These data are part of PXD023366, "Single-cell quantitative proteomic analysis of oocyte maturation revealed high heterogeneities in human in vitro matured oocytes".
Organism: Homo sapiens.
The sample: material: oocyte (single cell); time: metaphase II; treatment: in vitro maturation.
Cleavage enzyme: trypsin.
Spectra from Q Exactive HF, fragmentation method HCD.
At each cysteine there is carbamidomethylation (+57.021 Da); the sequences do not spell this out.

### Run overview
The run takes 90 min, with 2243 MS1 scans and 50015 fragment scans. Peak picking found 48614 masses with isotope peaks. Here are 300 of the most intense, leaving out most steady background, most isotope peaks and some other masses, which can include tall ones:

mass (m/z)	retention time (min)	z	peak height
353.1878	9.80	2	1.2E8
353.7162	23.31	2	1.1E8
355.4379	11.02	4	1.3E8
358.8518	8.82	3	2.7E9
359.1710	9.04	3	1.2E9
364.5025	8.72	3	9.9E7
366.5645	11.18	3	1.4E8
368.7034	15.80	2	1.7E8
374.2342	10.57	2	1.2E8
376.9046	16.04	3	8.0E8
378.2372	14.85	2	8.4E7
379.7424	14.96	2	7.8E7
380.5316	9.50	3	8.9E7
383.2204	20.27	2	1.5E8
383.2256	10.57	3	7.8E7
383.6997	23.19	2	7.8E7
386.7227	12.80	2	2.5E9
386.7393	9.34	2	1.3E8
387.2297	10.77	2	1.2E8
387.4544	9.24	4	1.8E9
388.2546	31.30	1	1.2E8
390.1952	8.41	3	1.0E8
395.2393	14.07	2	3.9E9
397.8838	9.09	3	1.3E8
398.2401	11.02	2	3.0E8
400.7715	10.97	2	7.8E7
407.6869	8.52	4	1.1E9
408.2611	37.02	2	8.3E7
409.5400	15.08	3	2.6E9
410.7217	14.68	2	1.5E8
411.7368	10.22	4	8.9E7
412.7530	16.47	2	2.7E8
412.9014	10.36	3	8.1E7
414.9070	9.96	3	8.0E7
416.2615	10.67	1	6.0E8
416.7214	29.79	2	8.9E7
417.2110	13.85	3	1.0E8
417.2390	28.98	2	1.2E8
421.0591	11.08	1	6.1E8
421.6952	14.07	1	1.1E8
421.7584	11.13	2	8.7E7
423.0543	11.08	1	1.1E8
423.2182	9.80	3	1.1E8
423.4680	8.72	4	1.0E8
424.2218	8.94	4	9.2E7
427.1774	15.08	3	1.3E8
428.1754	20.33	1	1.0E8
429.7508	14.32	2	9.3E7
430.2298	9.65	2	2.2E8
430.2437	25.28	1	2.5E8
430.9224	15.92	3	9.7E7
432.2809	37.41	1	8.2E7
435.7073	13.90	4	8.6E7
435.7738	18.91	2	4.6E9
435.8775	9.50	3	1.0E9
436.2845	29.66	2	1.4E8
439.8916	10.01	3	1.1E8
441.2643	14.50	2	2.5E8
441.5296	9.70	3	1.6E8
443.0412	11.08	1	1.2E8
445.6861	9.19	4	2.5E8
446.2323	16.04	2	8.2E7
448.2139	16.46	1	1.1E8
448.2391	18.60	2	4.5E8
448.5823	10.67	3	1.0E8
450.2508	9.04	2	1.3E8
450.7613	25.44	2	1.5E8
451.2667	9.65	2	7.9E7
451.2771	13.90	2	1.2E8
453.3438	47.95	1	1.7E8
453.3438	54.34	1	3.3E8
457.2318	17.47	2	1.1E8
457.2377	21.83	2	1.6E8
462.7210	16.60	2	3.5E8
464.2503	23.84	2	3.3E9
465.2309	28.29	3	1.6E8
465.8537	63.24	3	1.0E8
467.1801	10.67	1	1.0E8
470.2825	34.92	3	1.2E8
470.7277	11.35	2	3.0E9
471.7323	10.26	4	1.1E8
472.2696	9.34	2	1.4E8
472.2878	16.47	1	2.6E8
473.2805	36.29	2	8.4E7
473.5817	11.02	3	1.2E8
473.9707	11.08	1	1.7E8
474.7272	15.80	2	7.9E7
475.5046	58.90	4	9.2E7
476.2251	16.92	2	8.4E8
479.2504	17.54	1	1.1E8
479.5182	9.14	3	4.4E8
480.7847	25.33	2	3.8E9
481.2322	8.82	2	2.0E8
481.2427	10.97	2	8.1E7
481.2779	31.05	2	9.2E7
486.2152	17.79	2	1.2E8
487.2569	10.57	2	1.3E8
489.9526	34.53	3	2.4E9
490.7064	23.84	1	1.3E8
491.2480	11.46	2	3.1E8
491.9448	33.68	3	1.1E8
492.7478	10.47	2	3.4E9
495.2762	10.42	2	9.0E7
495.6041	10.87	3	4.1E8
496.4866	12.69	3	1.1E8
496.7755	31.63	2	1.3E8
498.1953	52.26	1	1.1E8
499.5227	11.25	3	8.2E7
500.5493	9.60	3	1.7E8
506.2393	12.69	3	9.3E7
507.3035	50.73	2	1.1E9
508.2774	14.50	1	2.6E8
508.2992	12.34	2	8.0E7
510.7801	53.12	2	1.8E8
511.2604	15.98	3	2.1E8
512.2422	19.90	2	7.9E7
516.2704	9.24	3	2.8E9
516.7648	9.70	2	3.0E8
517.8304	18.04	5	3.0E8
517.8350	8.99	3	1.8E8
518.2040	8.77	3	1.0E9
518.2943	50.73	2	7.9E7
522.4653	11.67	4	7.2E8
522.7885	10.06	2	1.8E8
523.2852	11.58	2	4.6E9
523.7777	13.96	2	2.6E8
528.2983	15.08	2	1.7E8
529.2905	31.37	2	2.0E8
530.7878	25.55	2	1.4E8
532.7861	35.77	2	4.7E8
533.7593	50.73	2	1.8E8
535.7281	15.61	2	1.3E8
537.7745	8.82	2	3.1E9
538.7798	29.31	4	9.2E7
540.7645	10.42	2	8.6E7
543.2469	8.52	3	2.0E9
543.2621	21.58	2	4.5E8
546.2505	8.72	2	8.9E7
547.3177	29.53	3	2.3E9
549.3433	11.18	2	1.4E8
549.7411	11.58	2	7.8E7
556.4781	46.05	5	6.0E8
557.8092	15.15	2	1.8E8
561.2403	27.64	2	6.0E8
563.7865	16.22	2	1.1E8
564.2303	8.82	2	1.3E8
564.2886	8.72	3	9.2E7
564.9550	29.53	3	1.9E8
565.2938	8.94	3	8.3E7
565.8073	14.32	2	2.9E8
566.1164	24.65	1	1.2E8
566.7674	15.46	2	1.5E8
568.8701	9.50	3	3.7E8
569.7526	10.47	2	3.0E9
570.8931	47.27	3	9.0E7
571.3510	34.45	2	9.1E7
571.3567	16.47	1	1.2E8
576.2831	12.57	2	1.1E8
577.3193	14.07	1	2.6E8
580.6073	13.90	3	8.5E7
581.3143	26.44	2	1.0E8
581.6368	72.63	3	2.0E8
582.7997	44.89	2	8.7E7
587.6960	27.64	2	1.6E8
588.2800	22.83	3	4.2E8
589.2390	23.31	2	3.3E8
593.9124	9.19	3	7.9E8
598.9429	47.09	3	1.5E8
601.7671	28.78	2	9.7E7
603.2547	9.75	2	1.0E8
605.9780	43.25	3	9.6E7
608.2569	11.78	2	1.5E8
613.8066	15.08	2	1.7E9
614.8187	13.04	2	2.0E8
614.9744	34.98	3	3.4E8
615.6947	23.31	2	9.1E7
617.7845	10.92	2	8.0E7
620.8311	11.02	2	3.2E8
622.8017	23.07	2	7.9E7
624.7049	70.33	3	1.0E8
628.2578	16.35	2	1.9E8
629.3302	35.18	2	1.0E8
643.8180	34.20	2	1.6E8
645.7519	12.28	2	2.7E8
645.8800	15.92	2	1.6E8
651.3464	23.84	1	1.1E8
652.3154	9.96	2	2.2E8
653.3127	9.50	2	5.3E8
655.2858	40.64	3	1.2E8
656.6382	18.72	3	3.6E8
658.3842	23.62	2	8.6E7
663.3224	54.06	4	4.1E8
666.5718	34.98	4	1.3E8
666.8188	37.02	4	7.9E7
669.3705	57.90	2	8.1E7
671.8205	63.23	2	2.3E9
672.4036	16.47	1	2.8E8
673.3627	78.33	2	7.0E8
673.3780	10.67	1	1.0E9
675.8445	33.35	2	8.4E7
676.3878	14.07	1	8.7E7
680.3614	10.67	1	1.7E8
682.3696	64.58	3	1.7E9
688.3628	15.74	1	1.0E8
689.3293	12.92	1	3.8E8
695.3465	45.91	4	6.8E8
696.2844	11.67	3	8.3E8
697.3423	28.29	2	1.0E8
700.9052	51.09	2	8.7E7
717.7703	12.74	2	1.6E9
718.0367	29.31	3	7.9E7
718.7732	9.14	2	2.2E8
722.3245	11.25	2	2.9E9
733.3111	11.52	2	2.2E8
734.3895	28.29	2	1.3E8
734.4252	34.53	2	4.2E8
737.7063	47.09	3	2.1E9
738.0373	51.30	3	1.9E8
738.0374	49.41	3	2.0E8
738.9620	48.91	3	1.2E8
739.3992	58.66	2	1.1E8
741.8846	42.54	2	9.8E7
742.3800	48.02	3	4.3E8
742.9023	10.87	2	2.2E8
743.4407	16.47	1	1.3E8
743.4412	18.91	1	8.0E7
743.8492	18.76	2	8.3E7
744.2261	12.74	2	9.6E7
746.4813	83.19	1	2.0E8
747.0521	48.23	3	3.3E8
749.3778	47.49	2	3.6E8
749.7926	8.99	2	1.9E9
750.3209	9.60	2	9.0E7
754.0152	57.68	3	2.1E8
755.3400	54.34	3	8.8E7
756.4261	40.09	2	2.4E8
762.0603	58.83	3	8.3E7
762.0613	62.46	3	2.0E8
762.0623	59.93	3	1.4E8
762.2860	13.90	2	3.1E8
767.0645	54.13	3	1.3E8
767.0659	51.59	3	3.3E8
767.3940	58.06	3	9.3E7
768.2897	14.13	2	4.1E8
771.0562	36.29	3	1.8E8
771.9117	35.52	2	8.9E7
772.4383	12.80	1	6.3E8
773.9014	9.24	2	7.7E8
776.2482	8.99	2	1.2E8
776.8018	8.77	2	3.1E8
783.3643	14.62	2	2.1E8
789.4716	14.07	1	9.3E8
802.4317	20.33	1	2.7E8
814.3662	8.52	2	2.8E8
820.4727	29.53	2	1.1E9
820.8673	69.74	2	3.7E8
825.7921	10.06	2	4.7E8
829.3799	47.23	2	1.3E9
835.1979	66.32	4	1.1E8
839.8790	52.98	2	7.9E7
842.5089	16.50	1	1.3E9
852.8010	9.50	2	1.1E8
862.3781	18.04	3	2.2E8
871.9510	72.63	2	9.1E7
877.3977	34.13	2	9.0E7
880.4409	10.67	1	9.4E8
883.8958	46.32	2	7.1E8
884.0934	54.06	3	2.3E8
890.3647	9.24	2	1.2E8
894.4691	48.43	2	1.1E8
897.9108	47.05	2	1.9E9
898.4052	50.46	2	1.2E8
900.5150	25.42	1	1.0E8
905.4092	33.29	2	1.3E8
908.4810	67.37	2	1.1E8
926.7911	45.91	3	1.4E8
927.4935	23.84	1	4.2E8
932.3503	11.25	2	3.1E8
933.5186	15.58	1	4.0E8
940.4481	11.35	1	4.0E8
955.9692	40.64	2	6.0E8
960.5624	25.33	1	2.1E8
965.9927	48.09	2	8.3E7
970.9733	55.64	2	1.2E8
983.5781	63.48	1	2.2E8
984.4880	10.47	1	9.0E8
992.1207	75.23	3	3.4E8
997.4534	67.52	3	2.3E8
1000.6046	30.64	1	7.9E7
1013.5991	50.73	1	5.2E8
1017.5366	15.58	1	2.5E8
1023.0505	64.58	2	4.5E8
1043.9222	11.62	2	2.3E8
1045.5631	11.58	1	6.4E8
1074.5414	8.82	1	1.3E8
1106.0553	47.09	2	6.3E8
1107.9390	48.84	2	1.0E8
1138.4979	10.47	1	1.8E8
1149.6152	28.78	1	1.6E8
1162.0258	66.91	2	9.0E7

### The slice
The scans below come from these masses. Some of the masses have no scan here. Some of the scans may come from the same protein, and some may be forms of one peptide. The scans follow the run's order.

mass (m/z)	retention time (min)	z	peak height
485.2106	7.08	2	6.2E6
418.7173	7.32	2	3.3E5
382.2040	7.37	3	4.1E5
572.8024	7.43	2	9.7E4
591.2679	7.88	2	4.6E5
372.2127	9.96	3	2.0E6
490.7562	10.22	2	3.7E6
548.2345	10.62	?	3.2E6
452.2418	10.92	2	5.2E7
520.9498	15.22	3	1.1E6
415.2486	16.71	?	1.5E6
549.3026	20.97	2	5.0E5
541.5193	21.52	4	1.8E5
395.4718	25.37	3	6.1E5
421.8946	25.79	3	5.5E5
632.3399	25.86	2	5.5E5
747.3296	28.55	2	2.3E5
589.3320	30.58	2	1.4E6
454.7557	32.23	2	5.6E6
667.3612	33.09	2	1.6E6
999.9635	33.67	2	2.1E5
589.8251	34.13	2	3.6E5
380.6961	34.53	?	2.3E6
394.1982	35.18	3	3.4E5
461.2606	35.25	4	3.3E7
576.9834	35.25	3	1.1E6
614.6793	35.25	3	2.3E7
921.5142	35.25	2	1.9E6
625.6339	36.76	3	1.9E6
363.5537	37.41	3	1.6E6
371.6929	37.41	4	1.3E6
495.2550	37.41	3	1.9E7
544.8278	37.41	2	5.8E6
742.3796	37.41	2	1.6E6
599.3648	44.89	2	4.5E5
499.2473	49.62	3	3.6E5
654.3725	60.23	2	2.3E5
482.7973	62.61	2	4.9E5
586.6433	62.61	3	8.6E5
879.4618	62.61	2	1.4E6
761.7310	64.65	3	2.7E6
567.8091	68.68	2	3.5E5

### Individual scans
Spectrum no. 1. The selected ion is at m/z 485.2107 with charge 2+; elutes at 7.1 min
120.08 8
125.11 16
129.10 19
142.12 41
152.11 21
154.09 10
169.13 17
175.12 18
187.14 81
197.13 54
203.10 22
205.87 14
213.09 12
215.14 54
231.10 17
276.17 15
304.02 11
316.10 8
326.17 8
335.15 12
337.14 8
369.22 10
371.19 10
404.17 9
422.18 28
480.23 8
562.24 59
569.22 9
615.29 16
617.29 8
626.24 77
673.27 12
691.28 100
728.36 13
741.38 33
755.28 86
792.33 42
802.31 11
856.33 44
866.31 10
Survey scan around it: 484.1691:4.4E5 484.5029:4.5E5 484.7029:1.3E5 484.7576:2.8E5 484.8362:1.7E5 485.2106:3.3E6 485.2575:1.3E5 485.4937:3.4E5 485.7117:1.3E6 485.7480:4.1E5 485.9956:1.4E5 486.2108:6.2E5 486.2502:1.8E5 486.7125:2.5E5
Top candidate: LTEGM[Oxidation]SCR [99%]
Source protein: ATPase family AAA domain-containing protein 3C (ATAD3C, Q5T2N8)
Peaks accounted for: y1 = 175.12; a2 = 187.14; b2-H2O = 197.13; int. TE-CO = 203.10; int. TE-H2O = 213.09; b2 = 215.14; int. TE = 231.10; b3-H2O = 326.17; y2 = 335.15; y3-H2O = 404.17; y3 = 422.18; y5-CH4SO = 562.24; y4 = 569.22; y5 = 626.24; y6-CH4SO = 691.28; y6 = 755.28; y7-CH4SO = 792.33; y7 = 856.33

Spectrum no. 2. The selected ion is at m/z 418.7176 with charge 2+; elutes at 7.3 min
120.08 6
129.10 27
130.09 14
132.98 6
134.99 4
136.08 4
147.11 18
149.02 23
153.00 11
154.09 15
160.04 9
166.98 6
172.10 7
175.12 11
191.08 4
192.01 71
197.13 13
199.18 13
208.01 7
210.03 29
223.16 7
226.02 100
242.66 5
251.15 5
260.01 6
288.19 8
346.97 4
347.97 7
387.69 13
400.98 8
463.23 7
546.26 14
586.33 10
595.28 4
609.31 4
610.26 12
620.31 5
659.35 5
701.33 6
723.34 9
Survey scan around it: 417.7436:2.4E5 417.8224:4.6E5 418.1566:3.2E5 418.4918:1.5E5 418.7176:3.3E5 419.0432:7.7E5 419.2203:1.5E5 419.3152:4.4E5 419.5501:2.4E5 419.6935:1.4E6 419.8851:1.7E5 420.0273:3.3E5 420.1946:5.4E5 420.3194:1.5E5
Top candidate: ILM[Oxidation]NSSR [90%]
Source protein: Elongation factor G, mitochondrial (GFM1, Q96RP9)
Peaks accounted for: y1 = 175.12; a2 = 199.18; y4 = 463.23; y5-CH4SO = 546.26; y5 = 610.26; y6-CH4SO = 659.35; y6 = 723.34

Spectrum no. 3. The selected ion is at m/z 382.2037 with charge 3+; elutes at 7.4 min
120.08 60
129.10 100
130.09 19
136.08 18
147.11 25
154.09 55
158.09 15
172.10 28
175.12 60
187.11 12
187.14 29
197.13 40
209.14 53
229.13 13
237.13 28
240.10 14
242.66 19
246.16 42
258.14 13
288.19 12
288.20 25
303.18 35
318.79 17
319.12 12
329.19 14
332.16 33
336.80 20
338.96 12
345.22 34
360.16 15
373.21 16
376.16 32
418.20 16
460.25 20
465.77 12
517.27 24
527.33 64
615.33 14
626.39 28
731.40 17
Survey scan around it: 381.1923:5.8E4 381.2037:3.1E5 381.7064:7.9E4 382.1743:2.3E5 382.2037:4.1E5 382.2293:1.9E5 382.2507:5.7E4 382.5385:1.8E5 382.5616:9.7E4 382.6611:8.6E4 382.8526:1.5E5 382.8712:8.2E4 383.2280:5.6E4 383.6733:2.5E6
Top candidate: LKEQEGDVAR [98%]
Source protein: Bcl-2-like protein 10 (BCL2L10, Q9HD36)
Peaks accounted for: y1-NH3 = 158.09; y1 = 175.12; y2-NH3 = 229.13; y2 = 246.16; y3 = 345.22; y4 = 460.25; y5 = 517.27

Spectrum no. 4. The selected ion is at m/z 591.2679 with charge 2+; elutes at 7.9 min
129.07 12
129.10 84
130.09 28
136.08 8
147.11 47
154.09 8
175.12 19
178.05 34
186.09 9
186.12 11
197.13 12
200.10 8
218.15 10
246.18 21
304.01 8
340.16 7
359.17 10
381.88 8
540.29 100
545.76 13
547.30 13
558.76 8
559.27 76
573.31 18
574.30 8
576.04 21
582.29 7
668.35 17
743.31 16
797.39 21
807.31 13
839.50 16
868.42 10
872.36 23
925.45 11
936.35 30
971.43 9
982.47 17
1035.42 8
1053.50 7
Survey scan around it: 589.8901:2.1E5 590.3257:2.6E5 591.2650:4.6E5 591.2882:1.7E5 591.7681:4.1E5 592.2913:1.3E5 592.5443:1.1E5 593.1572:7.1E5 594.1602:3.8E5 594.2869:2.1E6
Top candidate: M[Oxidation]REVCDEVK [90%]
Source protein: Serine hydroxymethyltransferase, mitochondrial (SHMT2, P34897)
Peaks accounted for: y1-H2O = 129.10; y1-NH3 = 130.09; y1 = 147.11; y2 = 246.18; p-CH4SO++ = 559.27; b6-CH4SO = 743.31; b6 = 807.31; b7-CH4SO = 872.36; b7 = 936.35; b8-CH4SO = 971.43; b8 = 1035.42

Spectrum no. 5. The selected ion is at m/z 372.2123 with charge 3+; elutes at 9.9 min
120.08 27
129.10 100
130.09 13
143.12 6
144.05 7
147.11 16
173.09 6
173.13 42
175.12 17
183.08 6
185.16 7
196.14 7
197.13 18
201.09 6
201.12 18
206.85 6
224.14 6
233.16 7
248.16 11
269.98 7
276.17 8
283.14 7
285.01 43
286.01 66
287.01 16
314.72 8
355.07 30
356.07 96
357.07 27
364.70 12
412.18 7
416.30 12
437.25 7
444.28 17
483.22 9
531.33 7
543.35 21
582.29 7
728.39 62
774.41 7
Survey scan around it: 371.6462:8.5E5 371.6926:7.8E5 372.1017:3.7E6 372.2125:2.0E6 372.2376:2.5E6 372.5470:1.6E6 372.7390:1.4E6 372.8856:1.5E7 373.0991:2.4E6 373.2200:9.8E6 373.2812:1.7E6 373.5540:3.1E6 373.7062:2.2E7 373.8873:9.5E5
Top candidate: QLVNEDLRK [90%]
Source protein: ATPase family AAA domain-containing protein 3C (ATAD3C, Q5T2N8)
Peaks accounted for: y1-H2O = 129.10; y1-NH3 = 130.09; y1 = 147.11; b2-H2O = 224.14; y3 = 416.30; y7++ = 437.25; y4 = 531.33; y6 = 774.41

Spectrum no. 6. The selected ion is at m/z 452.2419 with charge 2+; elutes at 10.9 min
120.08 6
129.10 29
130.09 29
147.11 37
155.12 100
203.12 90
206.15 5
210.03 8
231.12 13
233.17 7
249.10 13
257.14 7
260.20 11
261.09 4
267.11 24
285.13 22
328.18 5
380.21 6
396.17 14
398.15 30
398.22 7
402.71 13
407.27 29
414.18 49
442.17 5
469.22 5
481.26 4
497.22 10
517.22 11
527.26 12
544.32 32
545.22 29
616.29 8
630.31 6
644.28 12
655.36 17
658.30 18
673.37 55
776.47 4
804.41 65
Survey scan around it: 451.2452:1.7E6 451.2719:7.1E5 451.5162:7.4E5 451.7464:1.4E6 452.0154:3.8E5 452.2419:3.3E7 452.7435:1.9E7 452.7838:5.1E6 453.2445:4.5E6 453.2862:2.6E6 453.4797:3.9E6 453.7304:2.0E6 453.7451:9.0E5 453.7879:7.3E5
Top candidate: VMEHFIK [99%]
Source protein: Endoplasmic reticulum chaperone BiP (HSPA5, P11021)
Peaks accounted for: imm(F) = 120.08; y1-H2O = 129.10; y1-NH3 = 130.09; y1 = 147.11; a2 = 203.12; b2 = 231.12; int. EH-H2O = 249.10; int. HF-CO = 257.14; y2 = 260.20; int. ME = 261.09; int. EH = 267.11; int. HF = 285.13; y5-H2O++ = 328.18; int. EHF-H2O = 396.17; int. MEH = 398.15; int. HFI = 398.22; y6++ = 402.71; y3 = 407.27; int. EHF = 414.18; a4 = 469.22; b4 = 497.22; int. EHFI = 527.26; y4 = 544.32; int. MEHF = 545.22; a5 = 616.29; b5 = 644.28; y5-H2O = 655.36; y5 = 673.37; y6 = 804.41

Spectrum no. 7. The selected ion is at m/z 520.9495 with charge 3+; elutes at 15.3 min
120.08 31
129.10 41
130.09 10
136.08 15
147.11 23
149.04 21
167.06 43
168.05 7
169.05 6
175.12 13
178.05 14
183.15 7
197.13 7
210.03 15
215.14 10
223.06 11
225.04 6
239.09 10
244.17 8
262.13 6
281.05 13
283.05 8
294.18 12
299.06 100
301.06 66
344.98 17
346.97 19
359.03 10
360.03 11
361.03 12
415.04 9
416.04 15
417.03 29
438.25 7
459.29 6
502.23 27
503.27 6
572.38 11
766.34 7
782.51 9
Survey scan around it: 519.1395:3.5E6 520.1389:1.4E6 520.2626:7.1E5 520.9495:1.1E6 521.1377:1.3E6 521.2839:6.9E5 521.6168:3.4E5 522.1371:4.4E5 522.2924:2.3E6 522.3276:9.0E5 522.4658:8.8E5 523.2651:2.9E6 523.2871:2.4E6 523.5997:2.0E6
Top candidate: ELTSTCSPIISKPK [90%]
Source protein: Heat shock 70 kDa protein 4 (HSPA4, P34932)
Peaks accounted for: y1-H2O = 129.10; y1-NH3 = 130.09; y1 = 147.11; a2 = 215.14; y2 = 244.17; y4 = 459.29; y5 = 572.38; y7 = 782.51

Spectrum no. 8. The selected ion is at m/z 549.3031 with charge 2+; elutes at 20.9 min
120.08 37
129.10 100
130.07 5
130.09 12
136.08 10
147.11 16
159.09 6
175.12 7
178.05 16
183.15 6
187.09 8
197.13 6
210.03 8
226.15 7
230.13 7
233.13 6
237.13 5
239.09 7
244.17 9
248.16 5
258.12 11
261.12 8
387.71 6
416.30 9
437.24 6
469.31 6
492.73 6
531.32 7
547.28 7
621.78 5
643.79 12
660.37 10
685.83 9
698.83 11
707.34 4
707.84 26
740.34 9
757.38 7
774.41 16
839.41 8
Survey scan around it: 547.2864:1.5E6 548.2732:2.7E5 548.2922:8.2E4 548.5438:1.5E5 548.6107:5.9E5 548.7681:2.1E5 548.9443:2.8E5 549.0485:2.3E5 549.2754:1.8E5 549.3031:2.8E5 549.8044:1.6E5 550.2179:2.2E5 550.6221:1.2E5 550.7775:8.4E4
Relative to scan 5, the neutral mass is about 17.02 Da lighter. Shared peaks include scan 5's y1, y3, y4, y6 and y7++.
Top candidate: [Gln->pyro-Glu]-QLVNEDLRK [99%]
Source protein: ATPase family AAA domain-containing protein 3C (ATAD3C, Q5T2N8)
Peaks accounted for: y1-H2O = 129.10; y1-NH3 = 130.09; y1 = 147.11; a2 = 197.13; y6++ = 387.71; y3 = 416.30; y7++ = 437.24; y4 = 531.32; y5 = 660.37; y6-NH3 = 757.38; y6 = 774.41

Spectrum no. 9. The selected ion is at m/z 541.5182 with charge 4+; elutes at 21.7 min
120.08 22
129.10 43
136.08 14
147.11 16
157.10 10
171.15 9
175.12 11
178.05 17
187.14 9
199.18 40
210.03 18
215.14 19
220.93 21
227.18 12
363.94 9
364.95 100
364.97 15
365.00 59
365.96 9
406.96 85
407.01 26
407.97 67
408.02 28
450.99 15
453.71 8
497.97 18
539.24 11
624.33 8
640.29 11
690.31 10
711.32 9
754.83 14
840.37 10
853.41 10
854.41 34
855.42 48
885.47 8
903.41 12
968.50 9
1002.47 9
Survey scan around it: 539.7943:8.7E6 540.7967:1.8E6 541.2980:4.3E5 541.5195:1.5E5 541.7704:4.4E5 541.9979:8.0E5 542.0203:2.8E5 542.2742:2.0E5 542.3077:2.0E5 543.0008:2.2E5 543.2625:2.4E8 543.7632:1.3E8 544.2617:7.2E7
Top candidate: GVAFNHEGHLVVTDFNNHR [60%]
Source protein: E3 ubiquitin-protein ligase TRIM71 (TRIM71, Q2Q1W2), if the peptide is right
Peaks accounted for: imm(F) = 120.08; a2 = 129.10; b2 = 157.10; y1 = 175.12; y7 = 903.41; y8 = 1002.47

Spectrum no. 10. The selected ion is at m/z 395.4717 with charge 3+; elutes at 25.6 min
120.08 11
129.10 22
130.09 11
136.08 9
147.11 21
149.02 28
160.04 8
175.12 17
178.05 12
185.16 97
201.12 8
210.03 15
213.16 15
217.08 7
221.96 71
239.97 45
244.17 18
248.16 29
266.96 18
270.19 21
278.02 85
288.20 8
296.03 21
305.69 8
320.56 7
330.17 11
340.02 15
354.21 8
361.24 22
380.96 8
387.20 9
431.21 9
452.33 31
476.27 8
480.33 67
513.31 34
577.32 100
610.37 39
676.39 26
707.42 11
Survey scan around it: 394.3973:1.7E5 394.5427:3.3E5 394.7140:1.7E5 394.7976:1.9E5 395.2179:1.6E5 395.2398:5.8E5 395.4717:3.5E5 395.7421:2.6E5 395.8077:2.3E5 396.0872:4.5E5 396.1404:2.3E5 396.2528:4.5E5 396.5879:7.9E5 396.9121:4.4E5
Top candidate: unassigned

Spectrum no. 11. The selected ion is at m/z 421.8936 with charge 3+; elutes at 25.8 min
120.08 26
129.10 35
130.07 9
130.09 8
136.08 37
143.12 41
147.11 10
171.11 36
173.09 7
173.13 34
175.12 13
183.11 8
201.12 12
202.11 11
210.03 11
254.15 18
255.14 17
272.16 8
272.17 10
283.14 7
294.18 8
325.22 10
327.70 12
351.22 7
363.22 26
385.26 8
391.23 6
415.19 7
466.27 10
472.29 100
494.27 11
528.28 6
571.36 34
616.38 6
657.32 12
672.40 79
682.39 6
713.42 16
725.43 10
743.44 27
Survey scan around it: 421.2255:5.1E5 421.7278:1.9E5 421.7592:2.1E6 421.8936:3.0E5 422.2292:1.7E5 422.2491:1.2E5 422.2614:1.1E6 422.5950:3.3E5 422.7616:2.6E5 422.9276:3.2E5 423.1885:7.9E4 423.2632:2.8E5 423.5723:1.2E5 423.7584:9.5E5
Top candidate: REELEIFTAR [90%]
Source protein: Glycoprotein hormone alpha-2 (GPHA2, Q96T91)
Peaks accounted for: imm(F) = 120.08; y1 = 175.12; b3 = 415.19; y4 = 494.27; b4 = 528.28; b5 = 657.32
Probable second peptide in the scan: VATVSLPR, charge 2, m/z 421.76; its peaks: b2 = 171.11; b3 = 272.16; y3 = 385.26; y4 = 472.29; y5 = 571.36; y6 = 672.40; y7 = 743.44

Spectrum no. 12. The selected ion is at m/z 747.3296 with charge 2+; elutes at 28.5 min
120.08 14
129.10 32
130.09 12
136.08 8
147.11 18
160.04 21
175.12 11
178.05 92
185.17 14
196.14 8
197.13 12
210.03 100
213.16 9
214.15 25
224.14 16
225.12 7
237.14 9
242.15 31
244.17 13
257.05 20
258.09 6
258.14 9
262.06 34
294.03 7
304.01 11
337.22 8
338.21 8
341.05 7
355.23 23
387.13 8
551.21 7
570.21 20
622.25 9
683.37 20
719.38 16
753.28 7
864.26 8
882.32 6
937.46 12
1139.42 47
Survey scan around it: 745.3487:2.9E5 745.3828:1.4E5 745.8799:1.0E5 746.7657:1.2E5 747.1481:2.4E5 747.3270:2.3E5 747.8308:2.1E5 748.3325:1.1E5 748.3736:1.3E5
Top candidate: QLLPCEMACN[Deamidated]EK [99%]
Source protein: N-acetylneuraminate-9-phosphate synthase (NANS, Q9NR45)
Peaks accounted for: y1-H2O = 129.10; y1-NH3 = 130.09; y1 = 147.11; a2 = 214.15; b2-H2O = 224.14; b2-NH3 = 225.12; b2 = 242.15; y2-H2O = 258.14; b3-H2O = 337.22; b3-NH3 = 338.21; b3 = 355.23; int. PCE = 387.13; y4 = 551.21; y9++ = 570.21; y5 = 622.25; y9 = 1139.42

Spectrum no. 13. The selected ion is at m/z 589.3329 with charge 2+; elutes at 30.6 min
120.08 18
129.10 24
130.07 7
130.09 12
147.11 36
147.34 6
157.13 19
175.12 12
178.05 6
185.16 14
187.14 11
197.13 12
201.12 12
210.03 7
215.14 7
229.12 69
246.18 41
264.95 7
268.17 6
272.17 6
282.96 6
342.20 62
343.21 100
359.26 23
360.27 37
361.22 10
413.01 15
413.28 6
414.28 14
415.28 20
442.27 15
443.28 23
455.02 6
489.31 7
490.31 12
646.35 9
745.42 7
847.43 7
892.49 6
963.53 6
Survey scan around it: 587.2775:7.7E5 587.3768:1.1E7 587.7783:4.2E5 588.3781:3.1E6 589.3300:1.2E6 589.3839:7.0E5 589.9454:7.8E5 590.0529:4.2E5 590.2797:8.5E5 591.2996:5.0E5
Top candidate: LTAFVNTLNGK [99%]
Source protein: 26S proteasome non-ATPase regulatory subunit 4 (PSMD4, P55036) (or a close relative)
Peaks accounted for: imm(F) = 120.08; y1-H2O = 129.10; y1-NH3 = 130.09; y1 = 147.11; a2 = 187.14; b2-H2O = 197.13; b2 = 215.14; b3-H2O = 268.17; b6 = 646.35; y7 = 745.42; y8 = 892.49; y9 = 963.53

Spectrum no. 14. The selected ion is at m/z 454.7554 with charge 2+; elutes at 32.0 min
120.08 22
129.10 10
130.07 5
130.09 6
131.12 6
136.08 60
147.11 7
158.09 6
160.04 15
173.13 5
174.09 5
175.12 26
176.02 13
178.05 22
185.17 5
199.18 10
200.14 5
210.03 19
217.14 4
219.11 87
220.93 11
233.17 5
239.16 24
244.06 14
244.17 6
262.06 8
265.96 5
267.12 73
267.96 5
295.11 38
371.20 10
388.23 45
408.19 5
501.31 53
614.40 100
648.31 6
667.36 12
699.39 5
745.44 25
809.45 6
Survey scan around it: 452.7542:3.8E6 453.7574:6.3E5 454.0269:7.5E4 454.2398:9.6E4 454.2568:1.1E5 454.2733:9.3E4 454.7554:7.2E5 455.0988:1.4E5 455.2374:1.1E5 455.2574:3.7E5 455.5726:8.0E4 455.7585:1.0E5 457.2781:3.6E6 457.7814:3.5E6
Top candidate: YMLLGGVR [99%]
Source protein: Developmental pluripotency-associated protein 3 (DPPA3, Q6W0C5)
Peaks accounted for: imm(Y) = 136.08; y1-NH3 = 158.09; y1 = 175.12; a2 = 267.12; b2 = 295.11; y4-NH3 = 371.20; y4 = 388.23; b3 = 408.19; y5 = 501.31; y6 = 614.40; y7 = 745.44

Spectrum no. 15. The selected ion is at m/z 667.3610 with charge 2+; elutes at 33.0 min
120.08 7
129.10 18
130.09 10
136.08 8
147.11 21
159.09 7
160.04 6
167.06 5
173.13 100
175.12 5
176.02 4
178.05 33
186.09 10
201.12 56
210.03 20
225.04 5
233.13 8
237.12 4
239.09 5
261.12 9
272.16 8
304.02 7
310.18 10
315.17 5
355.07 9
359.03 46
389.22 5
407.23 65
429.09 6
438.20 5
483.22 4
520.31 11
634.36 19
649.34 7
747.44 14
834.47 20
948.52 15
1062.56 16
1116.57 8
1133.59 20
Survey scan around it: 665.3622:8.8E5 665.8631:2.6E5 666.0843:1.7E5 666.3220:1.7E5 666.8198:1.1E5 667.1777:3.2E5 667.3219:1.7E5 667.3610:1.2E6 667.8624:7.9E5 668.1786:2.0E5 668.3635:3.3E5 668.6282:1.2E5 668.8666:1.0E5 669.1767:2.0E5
Top candidate: SLANNSINLPYK [99%]
Source protein: Myocilin opposite strand protein (MYOCOS, A0A1B0GUC4)
Peaks accounted for: y1-H2O = 129.10; y1-NH3 = 130.09; imm(Y) = 136.08; y1 = 147.11; a2 = 173.13; int. AN = 186.09; b2 = 201.12; int. PY-CO = 233.13; int. PY = 261.12; b3 = 272.16; y2 = 310.18; int. NSI = 315.17; y3-H2O = 389.22; y3 = 407.23; b5-NH3 = 483.22; y4 = 520.31; y5 = 634.36; y6 = 747.44; y7 = 834.47; y8 = 948.52; y9 = 1062.56; y10-NH3 = 1116.57; y10 = 1133.59

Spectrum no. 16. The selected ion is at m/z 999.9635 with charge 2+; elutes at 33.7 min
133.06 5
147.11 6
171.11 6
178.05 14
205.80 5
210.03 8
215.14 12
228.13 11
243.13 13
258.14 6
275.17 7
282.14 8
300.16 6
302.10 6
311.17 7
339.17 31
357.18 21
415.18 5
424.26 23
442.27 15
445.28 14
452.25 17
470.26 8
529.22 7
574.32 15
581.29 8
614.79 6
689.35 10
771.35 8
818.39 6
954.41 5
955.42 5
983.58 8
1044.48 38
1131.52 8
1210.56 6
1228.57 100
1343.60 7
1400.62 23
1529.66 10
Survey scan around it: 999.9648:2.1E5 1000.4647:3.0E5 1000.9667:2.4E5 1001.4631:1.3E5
Top candidate: ELGGLEGDPSPEEDEGIQK [99%]
Source protein: Protein canopy homolog 3 (CNPY3, Q9BT09)
Peaks accounted for: y1 = 147.11; int. LG = 171.11; a2 = 215.14; int. LGG = 228.13; b2 = 243.13; y2-NH3 = 258.14; y2 = 275.17; b3-H2O = 282.14; b3 = 300.16; int. EGD = 302.10; b4-H2O = 339.17; b4 = 357.18; int. LEGD = 415.18; a5 = 442.27; y4 = 445.28; b5-H2O = 452.25; b5 = 470.26; y5 = 574.32; b6-H2O = 581.29; y11++ = 614.79; y6 = 689.35; b8 = 771.35; y7 = 818.39; y9 = 1044.48; y10 = 1131.52; y11-H2O = 1210.56; y11 = 1228.57; y12 = 1343.60; y13 = 1400.62; y14 = 1529.66

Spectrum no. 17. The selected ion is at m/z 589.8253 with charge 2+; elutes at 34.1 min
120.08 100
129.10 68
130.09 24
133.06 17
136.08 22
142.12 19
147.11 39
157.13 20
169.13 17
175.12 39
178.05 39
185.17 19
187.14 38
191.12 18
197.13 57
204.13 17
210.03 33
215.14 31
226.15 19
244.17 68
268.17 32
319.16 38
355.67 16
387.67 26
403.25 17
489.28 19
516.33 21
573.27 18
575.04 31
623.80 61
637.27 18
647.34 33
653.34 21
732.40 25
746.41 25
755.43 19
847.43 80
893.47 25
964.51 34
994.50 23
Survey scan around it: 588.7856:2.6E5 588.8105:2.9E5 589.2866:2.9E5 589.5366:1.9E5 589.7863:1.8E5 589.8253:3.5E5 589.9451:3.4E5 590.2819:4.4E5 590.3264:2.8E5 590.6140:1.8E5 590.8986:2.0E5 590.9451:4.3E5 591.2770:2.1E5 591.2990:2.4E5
Compared with scan 13, the neutral mass is about 0.98 Da heavier. Shared peaks include that scan's b2 and y1. Moved by the same mass: that scan's y7 to 746.41, y8 to 893.47, y9 to 964.51.
Top candidate: LTAFVNTLN[Deamidated]GK [98%]
Source protein: 26S proteasome non-ATPase regulatory subunit 4 (PSMD4, P55036) (or a close relative)
Peaks accounted for: imm(F) = 120.08; y1-H2O = 129.10; y1-NH3 = 130.09; y1 = 147.11; a2 = 187.14; b2-H2O = 197.13; y2 = 204.13; b2 = 215.14; b3-H2O = 268.17; y3 = 319.16; y6 = 647.34; y7 = 746.41; y8 = 893.47; y9 = 964.51

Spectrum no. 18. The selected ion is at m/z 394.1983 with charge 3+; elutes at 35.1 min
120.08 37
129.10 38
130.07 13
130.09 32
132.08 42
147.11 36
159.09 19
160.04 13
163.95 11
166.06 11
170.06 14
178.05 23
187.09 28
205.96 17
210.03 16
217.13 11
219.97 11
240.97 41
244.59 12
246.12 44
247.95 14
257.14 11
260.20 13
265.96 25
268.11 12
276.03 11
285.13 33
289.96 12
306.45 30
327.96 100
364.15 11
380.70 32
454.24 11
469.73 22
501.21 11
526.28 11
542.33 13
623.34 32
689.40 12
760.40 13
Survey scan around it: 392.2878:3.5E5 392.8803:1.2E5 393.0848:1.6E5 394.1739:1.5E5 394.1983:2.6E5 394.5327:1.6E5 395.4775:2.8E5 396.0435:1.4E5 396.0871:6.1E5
Top candidate: SWFHSEFLK [99%]
Source protein: KH domain-containing protein 3 (KHDC3L, Q587J8)
Peaks accounted for: imm(F) = 120.08; y1-H2O = 129.10; y1-NH3 = 130.09; y1 = 147.11; imm(W) = 159.09; a2 = 246.12; y2 = 260.20; int. SEF = 364.15; y6++ = 380.70; y7++ = 454.24; int. FHSE = 501.21; y5 = 623.34; y6 = 760.40

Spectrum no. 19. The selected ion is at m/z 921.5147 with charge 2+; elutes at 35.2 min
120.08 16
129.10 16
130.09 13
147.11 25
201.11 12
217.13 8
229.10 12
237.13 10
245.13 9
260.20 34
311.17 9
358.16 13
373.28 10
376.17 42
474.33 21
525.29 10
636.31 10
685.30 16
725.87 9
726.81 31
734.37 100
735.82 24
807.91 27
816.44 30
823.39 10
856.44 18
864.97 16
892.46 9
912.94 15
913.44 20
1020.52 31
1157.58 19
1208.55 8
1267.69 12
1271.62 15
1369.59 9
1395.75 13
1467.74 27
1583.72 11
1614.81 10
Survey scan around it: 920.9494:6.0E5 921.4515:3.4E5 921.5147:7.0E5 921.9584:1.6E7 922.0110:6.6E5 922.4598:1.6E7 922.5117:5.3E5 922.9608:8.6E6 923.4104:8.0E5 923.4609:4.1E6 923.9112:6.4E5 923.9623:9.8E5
Top candidate: IPHVQGMSQILIHVNR [90%]
Source protein: KH domain-containing protein 3 (KHDC3L, Q587J8)
Peaks accounted for: y4 = 525.29; y14++ = 816.44; y15++ = 864.97; y11 = 1267.69; y12 = 1395.75
Probable second peptide in the scan: MPFPVNHGASSEDTLLK, charge 2, m/z 921.96; its peaks: y1 = 147.11; b2 = 229.10; y2 = 260.20; y3 = 373.28; b3 = 376.17; y4 = 474.33; b7 = 823.39; y8 = 892.46; y10 = 1020.52; y11 = 1157.58; y12 = 1271.62; b13 = 1369.59; y14 = 1467.74; b15 = 1583.72; y15 = 1614.81

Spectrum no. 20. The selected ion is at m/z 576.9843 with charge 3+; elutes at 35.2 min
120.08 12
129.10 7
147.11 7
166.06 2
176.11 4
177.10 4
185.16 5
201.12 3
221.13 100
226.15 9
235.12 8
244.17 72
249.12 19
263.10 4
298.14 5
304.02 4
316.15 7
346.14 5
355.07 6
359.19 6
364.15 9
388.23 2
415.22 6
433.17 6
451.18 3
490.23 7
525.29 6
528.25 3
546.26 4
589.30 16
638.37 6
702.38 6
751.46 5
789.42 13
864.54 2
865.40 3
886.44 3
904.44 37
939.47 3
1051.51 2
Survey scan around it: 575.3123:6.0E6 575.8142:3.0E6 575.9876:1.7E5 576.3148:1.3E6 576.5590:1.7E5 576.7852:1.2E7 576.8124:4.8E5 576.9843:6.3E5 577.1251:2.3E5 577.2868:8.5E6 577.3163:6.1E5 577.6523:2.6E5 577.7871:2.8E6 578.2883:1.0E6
Top candidate: PHVQGMSQILIHVNR [90%]
Source protein: KH domain-containing protein 3 (KHDC3L, Q587J8)
Peaks accounted for: b2 = 235.12; y3 = 388.23; y4 = 525.29; y5 = 638.37; y6 = 751.46; y7 = 864.54; b8 = 865.40

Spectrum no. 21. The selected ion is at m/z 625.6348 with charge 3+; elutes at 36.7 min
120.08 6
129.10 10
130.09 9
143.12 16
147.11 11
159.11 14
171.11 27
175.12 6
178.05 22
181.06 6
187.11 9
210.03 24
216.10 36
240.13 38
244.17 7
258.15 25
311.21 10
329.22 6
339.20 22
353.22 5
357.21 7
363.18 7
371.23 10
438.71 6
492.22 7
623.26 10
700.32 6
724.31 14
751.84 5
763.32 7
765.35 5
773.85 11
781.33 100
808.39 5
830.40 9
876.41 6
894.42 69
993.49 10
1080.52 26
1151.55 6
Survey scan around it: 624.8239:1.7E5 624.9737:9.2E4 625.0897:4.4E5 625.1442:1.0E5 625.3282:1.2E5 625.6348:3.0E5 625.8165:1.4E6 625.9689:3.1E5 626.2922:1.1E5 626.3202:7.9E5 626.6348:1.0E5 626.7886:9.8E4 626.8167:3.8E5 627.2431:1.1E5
Top candidate: SQIFSTASDNQPTVTIK, carrying a potassium ion in place of a proton (+37.956 Da) at an undetermined site [40%]
Source protein: Endoplasmic reticulum chaperone BiP (HSPA5, P11021), if the peptide is right
Peaks accounted for: imm(F) = 120.08; y1-H2O = 129.10; y1-NH3 = 130.09; y1 = 147.11; b2 = 216.10; y13++ = 700.32; y14-NH3++ = 765.35; y14++ = 773.85; y15++ = 830.40; y16++ = 894.42

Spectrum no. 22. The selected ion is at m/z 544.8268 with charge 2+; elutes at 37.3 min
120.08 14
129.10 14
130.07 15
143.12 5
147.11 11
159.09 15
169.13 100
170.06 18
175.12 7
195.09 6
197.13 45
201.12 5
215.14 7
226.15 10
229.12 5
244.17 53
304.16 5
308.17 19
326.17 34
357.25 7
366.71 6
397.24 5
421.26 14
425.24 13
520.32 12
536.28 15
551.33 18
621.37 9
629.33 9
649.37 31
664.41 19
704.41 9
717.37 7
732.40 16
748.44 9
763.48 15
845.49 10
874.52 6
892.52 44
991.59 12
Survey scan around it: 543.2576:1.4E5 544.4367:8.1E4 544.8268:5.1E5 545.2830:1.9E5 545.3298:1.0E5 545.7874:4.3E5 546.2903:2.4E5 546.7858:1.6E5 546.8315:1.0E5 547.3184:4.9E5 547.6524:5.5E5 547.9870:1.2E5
Top candidate: PVEVLGHLPK [99%]
Source protein: KH domain-containing protein 3 (KHDC3L, Q587J8)
Peaks accounted for: y1-H2O = 129.10; y1 = 147.11; a2 = 169.13; int. GH = 195.09; b2 = 197.13; int. VE-CO = 201.12; y2-H2O = 226.15; int. VE = 229.12; y2 = 244.17; int. LGH = 308.17; b3 = 326.17; y3 = 357.25; b7++ = 366.71; a4 = 397.24; int. LGHL = 421.26; b4 = 425.24; y5 = 551.33; y6 = 664.41; a7 = 704.41; b7 = 732.40; y7 = 763.48; b8 = 845.49; y8-H2O = 874.52; y8 = 892.52; y9 = 991.59

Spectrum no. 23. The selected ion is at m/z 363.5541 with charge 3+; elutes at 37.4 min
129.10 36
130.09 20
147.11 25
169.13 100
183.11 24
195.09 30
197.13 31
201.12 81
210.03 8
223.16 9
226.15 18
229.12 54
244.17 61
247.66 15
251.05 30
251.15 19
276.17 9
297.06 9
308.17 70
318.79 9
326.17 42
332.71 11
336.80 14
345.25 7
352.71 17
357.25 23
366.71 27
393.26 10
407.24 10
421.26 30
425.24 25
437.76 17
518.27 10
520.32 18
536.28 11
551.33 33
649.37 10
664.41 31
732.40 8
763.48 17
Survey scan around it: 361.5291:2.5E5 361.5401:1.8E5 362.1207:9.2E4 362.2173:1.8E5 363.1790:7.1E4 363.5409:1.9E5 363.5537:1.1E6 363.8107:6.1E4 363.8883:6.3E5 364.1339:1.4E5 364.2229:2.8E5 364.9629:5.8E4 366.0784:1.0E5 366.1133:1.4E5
Same neutral mass as scan 22, in a different charge state and at about the same time. Recurring here: that scan's b7, b7++, y1, y2, y3, y5, y6 and y7.
Top candidate: PVEVLGHLPK [99%]
Source protein: KH domain-containing protein 3 (KHDC3L, Q587J8)
Peaks accounted for: y1-H2O = 129.10; y1-NH3 = 130.09; y1 = 147.11; a2 = 169.13; int. GH = 195.09; b2 = 197.13; int. VE-CO = 201.12; int. HL-CO = 223.16; y2-H2O = 226.15; int. VE = 229.12; y2 = 244.17; y4++ = 247.66; int. HL = 251.15; y5++ = 276.17; int. LGH = 308.17; b3 = 326.17; y6++ = 332.71; y3 = 357.25; b7++ = 366.71; int. VLGH = 407.24; int. LGHL = 421.26; b4 = 425.24; y8-H2O++ = 437.76; y5 = 551.33; y6 = 664.41; b7 = 732.40; y7 = 763.48

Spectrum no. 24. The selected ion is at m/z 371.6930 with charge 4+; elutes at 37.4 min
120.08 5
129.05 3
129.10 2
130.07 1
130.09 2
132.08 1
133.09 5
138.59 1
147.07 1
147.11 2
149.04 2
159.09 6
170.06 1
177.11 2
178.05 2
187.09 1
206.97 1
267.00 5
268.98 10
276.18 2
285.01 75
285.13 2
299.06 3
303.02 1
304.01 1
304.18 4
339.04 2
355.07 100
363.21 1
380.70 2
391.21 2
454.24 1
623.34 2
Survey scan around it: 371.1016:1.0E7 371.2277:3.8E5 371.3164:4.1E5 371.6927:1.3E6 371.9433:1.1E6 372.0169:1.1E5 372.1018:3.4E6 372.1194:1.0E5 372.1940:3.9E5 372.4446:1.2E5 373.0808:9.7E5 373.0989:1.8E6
Relative to scan 18, this peptide measures about 303.17 Da heavier. Recurring here: scan 18's y1, y5, y6++ and y7++.
Top candidate: RFSWFHSEFLK [90%]
Source protein: KH domain-containing protein 3 (KHDC3L, Q587J8)
Peaks accounted for: imm(F) = 120.08; y1-H2O = 129.10; y1-NH3 = 130.09; y1 = 147.11; imm(W) = 159.09; a2 = 276.18; b2 = 304.18; a3 = 363.21; y6++ = 380.70; b3 = 391.21; y7++ = 454.24; y5 = 623.34

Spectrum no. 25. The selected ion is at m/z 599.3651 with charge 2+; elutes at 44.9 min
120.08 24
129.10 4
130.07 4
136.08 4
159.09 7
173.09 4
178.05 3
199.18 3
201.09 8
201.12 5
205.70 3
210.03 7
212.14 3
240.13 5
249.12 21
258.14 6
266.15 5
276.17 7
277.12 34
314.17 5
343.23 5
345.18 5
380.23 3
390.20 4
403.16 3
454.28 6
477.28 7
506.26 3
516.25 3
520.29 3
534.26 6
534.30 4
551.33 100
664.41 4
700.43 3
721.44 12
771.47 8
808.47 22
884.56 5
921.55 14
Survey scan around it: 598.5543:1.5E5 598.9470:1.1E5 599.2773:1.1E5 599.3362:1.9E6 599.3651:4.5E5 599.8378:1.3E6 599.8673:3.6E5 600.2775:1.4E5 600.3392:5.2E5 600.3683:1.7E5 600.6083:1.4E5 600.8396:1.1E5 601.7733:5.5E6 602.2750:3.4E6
Top candidate: AEILALQQALK [90%]
Source protein: Citron Rho-interacting kinase (CIT, O14578)
Peaks accounted for: y1-H2O = 129.10; a2 = 173.09; b2 = 201.09; b3 = 314.17; y6 = 700.43; y7 = 771.47; y8 = 884.56

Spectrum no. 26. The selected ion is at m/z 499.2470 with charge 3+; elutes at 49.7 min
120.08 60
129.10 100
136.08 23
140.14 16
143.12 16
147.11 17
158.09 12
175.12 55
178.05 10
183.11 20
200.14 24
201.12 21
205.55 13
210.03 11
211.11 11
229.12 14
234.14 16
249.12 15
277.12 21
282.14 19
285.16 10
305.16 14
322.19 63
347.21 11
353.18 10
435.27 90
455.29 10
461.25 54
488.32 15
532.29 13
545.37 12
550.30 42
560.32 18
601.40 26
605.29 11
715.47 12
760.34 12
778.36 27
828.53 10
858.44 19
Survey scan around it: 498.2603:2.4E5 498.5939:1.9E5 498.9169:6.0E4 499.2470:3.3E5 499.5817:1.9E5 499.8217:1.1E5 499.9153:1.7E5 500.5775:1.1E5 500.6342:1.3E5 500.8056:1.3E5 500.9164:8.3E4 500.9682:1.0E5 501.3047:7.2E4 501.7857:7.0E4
Top candidate: AKFEELN[Ammonia-loss]MDLFR [75%]
Source protein: Endoplasmic reticulum chaperone BiP (HSPA5, P11021), if the peptide is right
Peaks accounted for: imm(F) = 120.08; y1-NH3 = 158.09; y1 = 175.12; b2-NH3 = 183.11; b2 = 200.14; int. DL-CO = 201.12; int. LN[Ammonia-loss] = 211.11; int. DL = 229.12; int. FE-CO = 249.12; int. FE = 277.12; y2-NH3 = 305.16; y2 = 322.19; b3 = 347.21; y3 = 435.27; y4-H2O = 532.29; y4 = 550.30; b5 = 605.29; y6-H2O = 760.34; y6 = 778.36

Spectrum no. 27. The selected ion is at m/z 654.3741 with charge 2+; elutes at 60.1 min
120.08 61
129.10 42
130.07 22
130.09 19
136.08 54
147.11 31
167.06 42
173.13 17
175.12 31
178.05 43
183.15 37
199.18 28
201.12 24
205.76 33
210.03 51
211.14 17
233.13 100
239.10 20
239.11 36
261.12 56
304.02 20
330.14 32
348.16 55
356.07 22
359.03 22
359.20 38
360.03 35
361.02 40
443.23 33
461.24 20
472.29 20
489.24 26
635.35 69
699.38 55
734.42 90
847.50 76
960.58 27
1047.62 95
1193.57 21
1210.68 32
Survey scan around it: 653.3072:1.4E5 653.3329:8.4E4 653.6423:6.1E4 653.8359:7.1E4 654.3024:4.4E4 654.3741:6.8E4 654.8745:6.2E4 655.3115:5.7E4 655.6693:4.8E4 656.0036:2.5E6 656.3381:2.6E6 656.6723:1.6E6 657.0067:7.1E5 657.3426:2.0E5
Top candidate: PYSLLVYIPSR [99%]
Source protein: 1,4-alpha-glucan-branching enzyme (GBE1, Q04446)
Peaks accounted for: imm(Y) = 136.08; int. SL-CO = 173.13; y1 = 175.12; int. IP-CO = 183.15; int. SL = 201.12; int. IP = 211.14; a2 = 233.13; b2 = 261.12; b3-H2O = 330.14; b3 = 348.16; y3 = 359.20; b4-H2O = 443.23; b4 = 461.24; y4 = 472.29; y5 = 635.35; y6 = 734.42; y7 = 847.50; y8 = 960.58; y9 = 1047.62; y10 = 1210.68

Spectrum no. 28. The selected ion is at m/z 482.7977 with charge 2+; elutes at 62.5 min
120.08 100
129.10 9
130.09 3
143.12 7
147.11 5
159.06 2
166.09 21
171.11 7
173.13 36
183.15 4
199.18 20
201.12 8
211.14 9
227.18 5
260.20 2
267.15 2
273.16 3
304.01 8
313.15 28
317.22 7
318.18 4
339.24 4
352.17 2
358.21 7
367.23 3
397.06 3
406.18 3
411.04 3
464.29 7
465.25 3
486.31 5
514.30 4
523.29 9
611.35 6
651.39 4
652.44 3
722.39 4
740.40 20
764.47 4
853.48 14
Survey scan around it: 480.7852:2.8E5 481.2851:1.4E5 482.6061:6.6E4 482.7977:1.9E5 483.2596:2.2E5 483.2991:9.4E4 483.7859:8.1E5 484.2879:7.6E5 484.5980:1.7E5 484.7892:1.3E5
Top candidate: SLIKPLFF [98%]
Source protein: Presenilin-associated rhomboid-like protein, mitochondrial (PARL, Q9H300)
Peaks accounted for: imm(F) = 120.08; y1 = 166.09; a2 = 173.13; int. PL-CO = 183.15; int. LI-CO = 199.18; b2 = 201.12; int. PL = 211.14; int. LI = 227.18; y2 = 313.15; int. IKP = 339.24; int. PLF = 358.21; int. KPLF = 486.31; y4 = 523.29; y5 = 651.39; b6 = 652.44; y6 = 764.47

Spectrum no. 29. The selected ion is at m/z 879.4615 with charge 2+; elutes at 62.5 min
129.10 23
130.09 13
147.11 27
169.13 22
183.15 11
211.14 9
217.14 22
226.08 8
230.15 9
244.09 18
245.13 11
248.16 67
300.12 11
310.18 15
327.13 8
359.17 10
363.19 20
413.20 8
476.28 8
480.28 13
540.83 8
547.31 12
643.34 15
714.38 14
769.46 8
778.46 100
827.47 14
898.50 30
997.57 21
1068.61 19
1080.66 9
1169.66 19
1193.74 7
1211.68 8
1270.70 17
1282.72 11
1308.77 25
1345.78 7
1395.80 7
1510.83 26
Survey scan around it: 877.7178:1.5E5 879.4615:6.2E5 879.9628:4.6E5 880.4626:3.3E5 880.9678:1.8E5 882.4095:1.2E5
Top candidate: LMNETTAVALAYGIYK [99%]
Source protein: Heat shock 70 kDa protein 4 (HSPA4, P34932) (or a close relative)
Peaks accounted for: y1-H2O = 129.10; y1-NH3 = 130.09; y1 = 147.11; a2 = 217.14; b2 = 245.13; y2 = 310.18; b3 = 359.17; y4 = 480.28; y5 = 643.34; y6 = 714.38; y7 = 827.47; y8 = 898.50; y9 = 997.57; y10 = 1068.61; y11 = 1169.66; y12 = 1270.70

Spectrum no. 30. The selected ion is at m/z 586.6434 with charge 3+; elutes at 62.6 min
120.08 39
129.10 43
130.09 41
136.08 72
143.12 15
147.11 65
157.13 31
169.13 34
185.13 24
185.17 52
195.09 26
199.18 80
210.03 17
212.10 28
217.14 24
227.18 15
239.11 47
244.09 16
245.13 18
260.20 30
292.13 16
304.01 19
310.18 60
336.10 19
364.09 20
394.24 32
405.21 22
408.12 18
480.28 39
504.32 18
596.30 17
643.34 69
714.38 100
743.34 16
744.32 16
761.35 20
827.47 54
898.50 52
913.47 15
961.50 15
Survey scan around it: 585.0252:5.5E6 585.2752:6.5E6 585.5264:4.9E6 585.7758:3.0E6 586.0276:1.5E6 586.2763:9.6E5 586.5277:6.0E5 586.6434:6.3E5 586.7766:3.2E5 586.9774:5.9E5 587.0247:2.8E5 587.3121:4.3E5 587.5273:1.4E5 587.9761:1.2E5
The same neutral mass as scan 29, in a different charge state and at about the same time. Recurring here: that scan's b2, y1, y2, y4, y5, y6, y7 and y8.
Top candidate: LMNETTAVALAYGIYK [99%]
Source protein: Heat shock 70 kDa protein 4 (HSPA4, P34932) (or a close relative)
Peaks accounted for: y1-H2O = 129.10; y1-NH3 = 130.09; imm(Y) = 136.08; y1 = 147.11; int. AL-CO = 157.13; int. AL = 185.13; a2 = 217.14; int. NE = 244.09; b2 = 245.13; int. AYG = 292.13; y2 = 310.18; int. LAYG = 405.21; y4 = 480.28; y5 = 643.34; y6 = 714.38; b7-H2O = 743.34; b7-NH3 = 744.32; b7 = 761.35; y7 = 827.47; y8 = 898.50

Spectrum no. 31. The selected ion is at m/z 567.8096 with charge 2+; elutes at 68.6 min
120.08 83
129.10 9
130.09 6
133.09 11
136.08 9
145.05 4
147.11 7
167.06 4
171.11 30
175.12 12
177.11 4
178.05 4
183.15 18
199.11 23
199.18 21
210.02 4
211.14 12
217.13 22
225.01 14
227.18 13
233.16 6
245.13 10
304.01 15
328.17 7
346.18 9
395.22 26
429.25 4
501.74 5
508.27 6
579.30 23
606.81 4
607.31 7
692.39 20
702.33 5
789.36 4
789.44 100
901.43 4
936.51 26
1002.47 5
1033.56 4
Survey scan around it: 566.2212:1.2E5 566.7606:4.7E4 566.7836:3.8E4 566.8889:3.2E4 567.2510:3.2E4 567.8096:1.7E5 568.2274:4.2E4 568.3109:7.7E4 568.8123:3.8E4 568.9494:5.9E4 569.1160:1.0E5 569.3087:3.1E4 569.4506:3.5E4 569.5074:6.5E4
Top candidate: TPFPLAFWR [99%]
Source protein: Bcl-2-like protein 10 (BCL2L10, Q9HD36)
Peaks accounted for: imm(F) = 120.08; a2 = 171.11; y1 = 175.12; int. PL-CO = 183.15; b2 = 199.11; int. PL = 211.14; int. PF-CO = 217.13; int. PF = 245.13; b3-H2O = 328.17; b3 = 346.18; y6++ = 395.22; int. FPLA = 429.25; y3 = 508.27; y4 = 579.30; y5 = 692.39; y6 = 789.44; y7 = 936.51; y8 = 1033.56

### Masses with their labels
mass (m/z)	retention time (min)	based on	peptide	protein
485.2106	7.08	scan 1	LTEGM[Oxidation]SCR	ATAD3C
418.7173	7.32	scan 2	ILM[Oxidation]NSSR	GFM1
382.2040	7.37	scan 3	LKEQEGDVAR	BCL2L10
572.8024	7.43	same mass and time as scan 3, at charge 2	LKEQEGDVAR	BCL2L10
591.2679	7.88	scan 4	M[Oxidation]REVCDEVK	SHMT2
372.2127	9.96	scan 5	QLVNEDLRK	ATAD3C
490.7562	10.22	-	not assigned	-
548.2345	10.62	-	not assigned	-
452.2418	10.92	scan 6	VMEHFIK	HSPA5
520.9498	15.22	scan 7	ELTSTCSPIISKPK	HSPA4
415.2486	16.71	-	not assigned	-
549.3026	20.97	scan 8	[Gln->pyro-Glu]-QLVNEDLRK	ATAD3C
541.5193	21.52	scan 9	GVAFNHEGHLVVTDFNNHR (uncertain)	TRIM71, if the peptide is right
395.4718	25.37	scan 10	not assigned	-
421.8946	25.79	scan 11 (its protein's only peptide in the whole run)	REELEIFTAR	GPHA2 (rests on one peptide)
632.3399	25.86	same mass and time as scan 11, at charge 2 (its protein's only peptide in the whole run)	REELEIFTAR	GPHA2 (rests on one peptide)
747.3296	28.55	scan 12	QLLPCEMACN[Deamidated]EK	NANS
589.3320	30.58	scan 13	LTAFVNTLNGK	PSMD4 (or a close relative)
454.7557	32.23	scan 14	YMLLGGVR	DPPA3
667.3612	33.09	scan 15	SLANNSINLPYK	MYOCOS
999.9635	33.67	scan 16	ELGGLEGDPSPEEDEGIQK	CNPY3
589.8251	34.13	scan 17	LTAFVNTLN[Deamidated]GK	PSMD4 (or a close relative)
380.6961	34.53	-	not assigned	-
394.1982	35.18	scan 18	SWFHSEFLK	KHDC3L
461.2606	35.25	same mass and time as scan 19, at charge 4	IPHVQGMSQILIHVNR	KHDC3L
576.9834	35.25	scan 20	PHVQGMSQILIHVNR	KHDC3L
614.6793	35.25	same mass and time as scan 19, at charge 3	IPHVQGMSQILIHVNR	KHDC3L
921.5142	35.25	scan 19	IPHVQGMSQILIHVNR	KHDC3L
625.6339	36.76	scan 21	SQIFSTASDNQPTVTIK, carrying a potassium ion in place of a proton (+37.956 Da) at an undetermined site (only a guess)	HSPA5, if the peptide is right
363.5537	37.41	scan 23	PVEVLGHLPK	KHDC3L
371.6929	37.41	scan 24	RFSWFHSEFLK	KHDC3L
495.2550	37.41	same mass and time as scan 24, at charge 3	RFSWFHSEFLK	KHDC3L
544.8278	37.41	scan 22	PVEVLGHLPK	KHDC3L
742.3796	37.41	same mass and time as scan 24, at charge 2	RFSWFHSEFLK	KHDC3L
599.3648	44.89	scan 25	AEILALQQALK	CIT
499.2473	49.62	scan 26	AKFEELN[Ammonia-loss]MDLFR (uncertain)	HSPA5, if the peptide is right
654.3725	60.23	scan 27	PYSLLVYIPSR	GBE1
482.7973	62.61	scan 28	SLIKPLFF	PARL
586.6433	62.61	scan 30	LMNETTAVALAYGIYK	HSPA4 (or a close relative)
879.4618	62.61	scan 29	LMNETTAVALAYGIYK	HSPA4 (or a close relative)
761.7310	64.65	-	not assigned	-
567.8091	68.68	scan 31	TPFPLAFWR	BCL2L10

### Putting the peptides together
- Scans 1, 5 and 8: 2 peptides of ATPase family AAA domain-containing protein 3C (ATAD3C, Q5T2N8). These scans cover residues 26-34 and 346-353 of its 411 residues.
- Scans 3 and 31: 2 peptides of Bcl-2-like protein 10 (BCL2L10, Q9HD36). These scans cover residues 127-136 and 172-180 of its 204 residues.
- Scans 7, 29 and 30: 2 peptides of Heat shock 70 kDa protein 4 (HSPA4, P34932). These scans cover residues 170-185 and 774-787 of its 840 residues. 1 of the peptides could also come from a close relative.
- Scans 18, 19, 20, 22, 23 and 24: 5 peptides of KH domain-containing protein 3 (KHDC3L, Q587J8). These scans cover residues 20-40 and 63-78 of its 217 residues.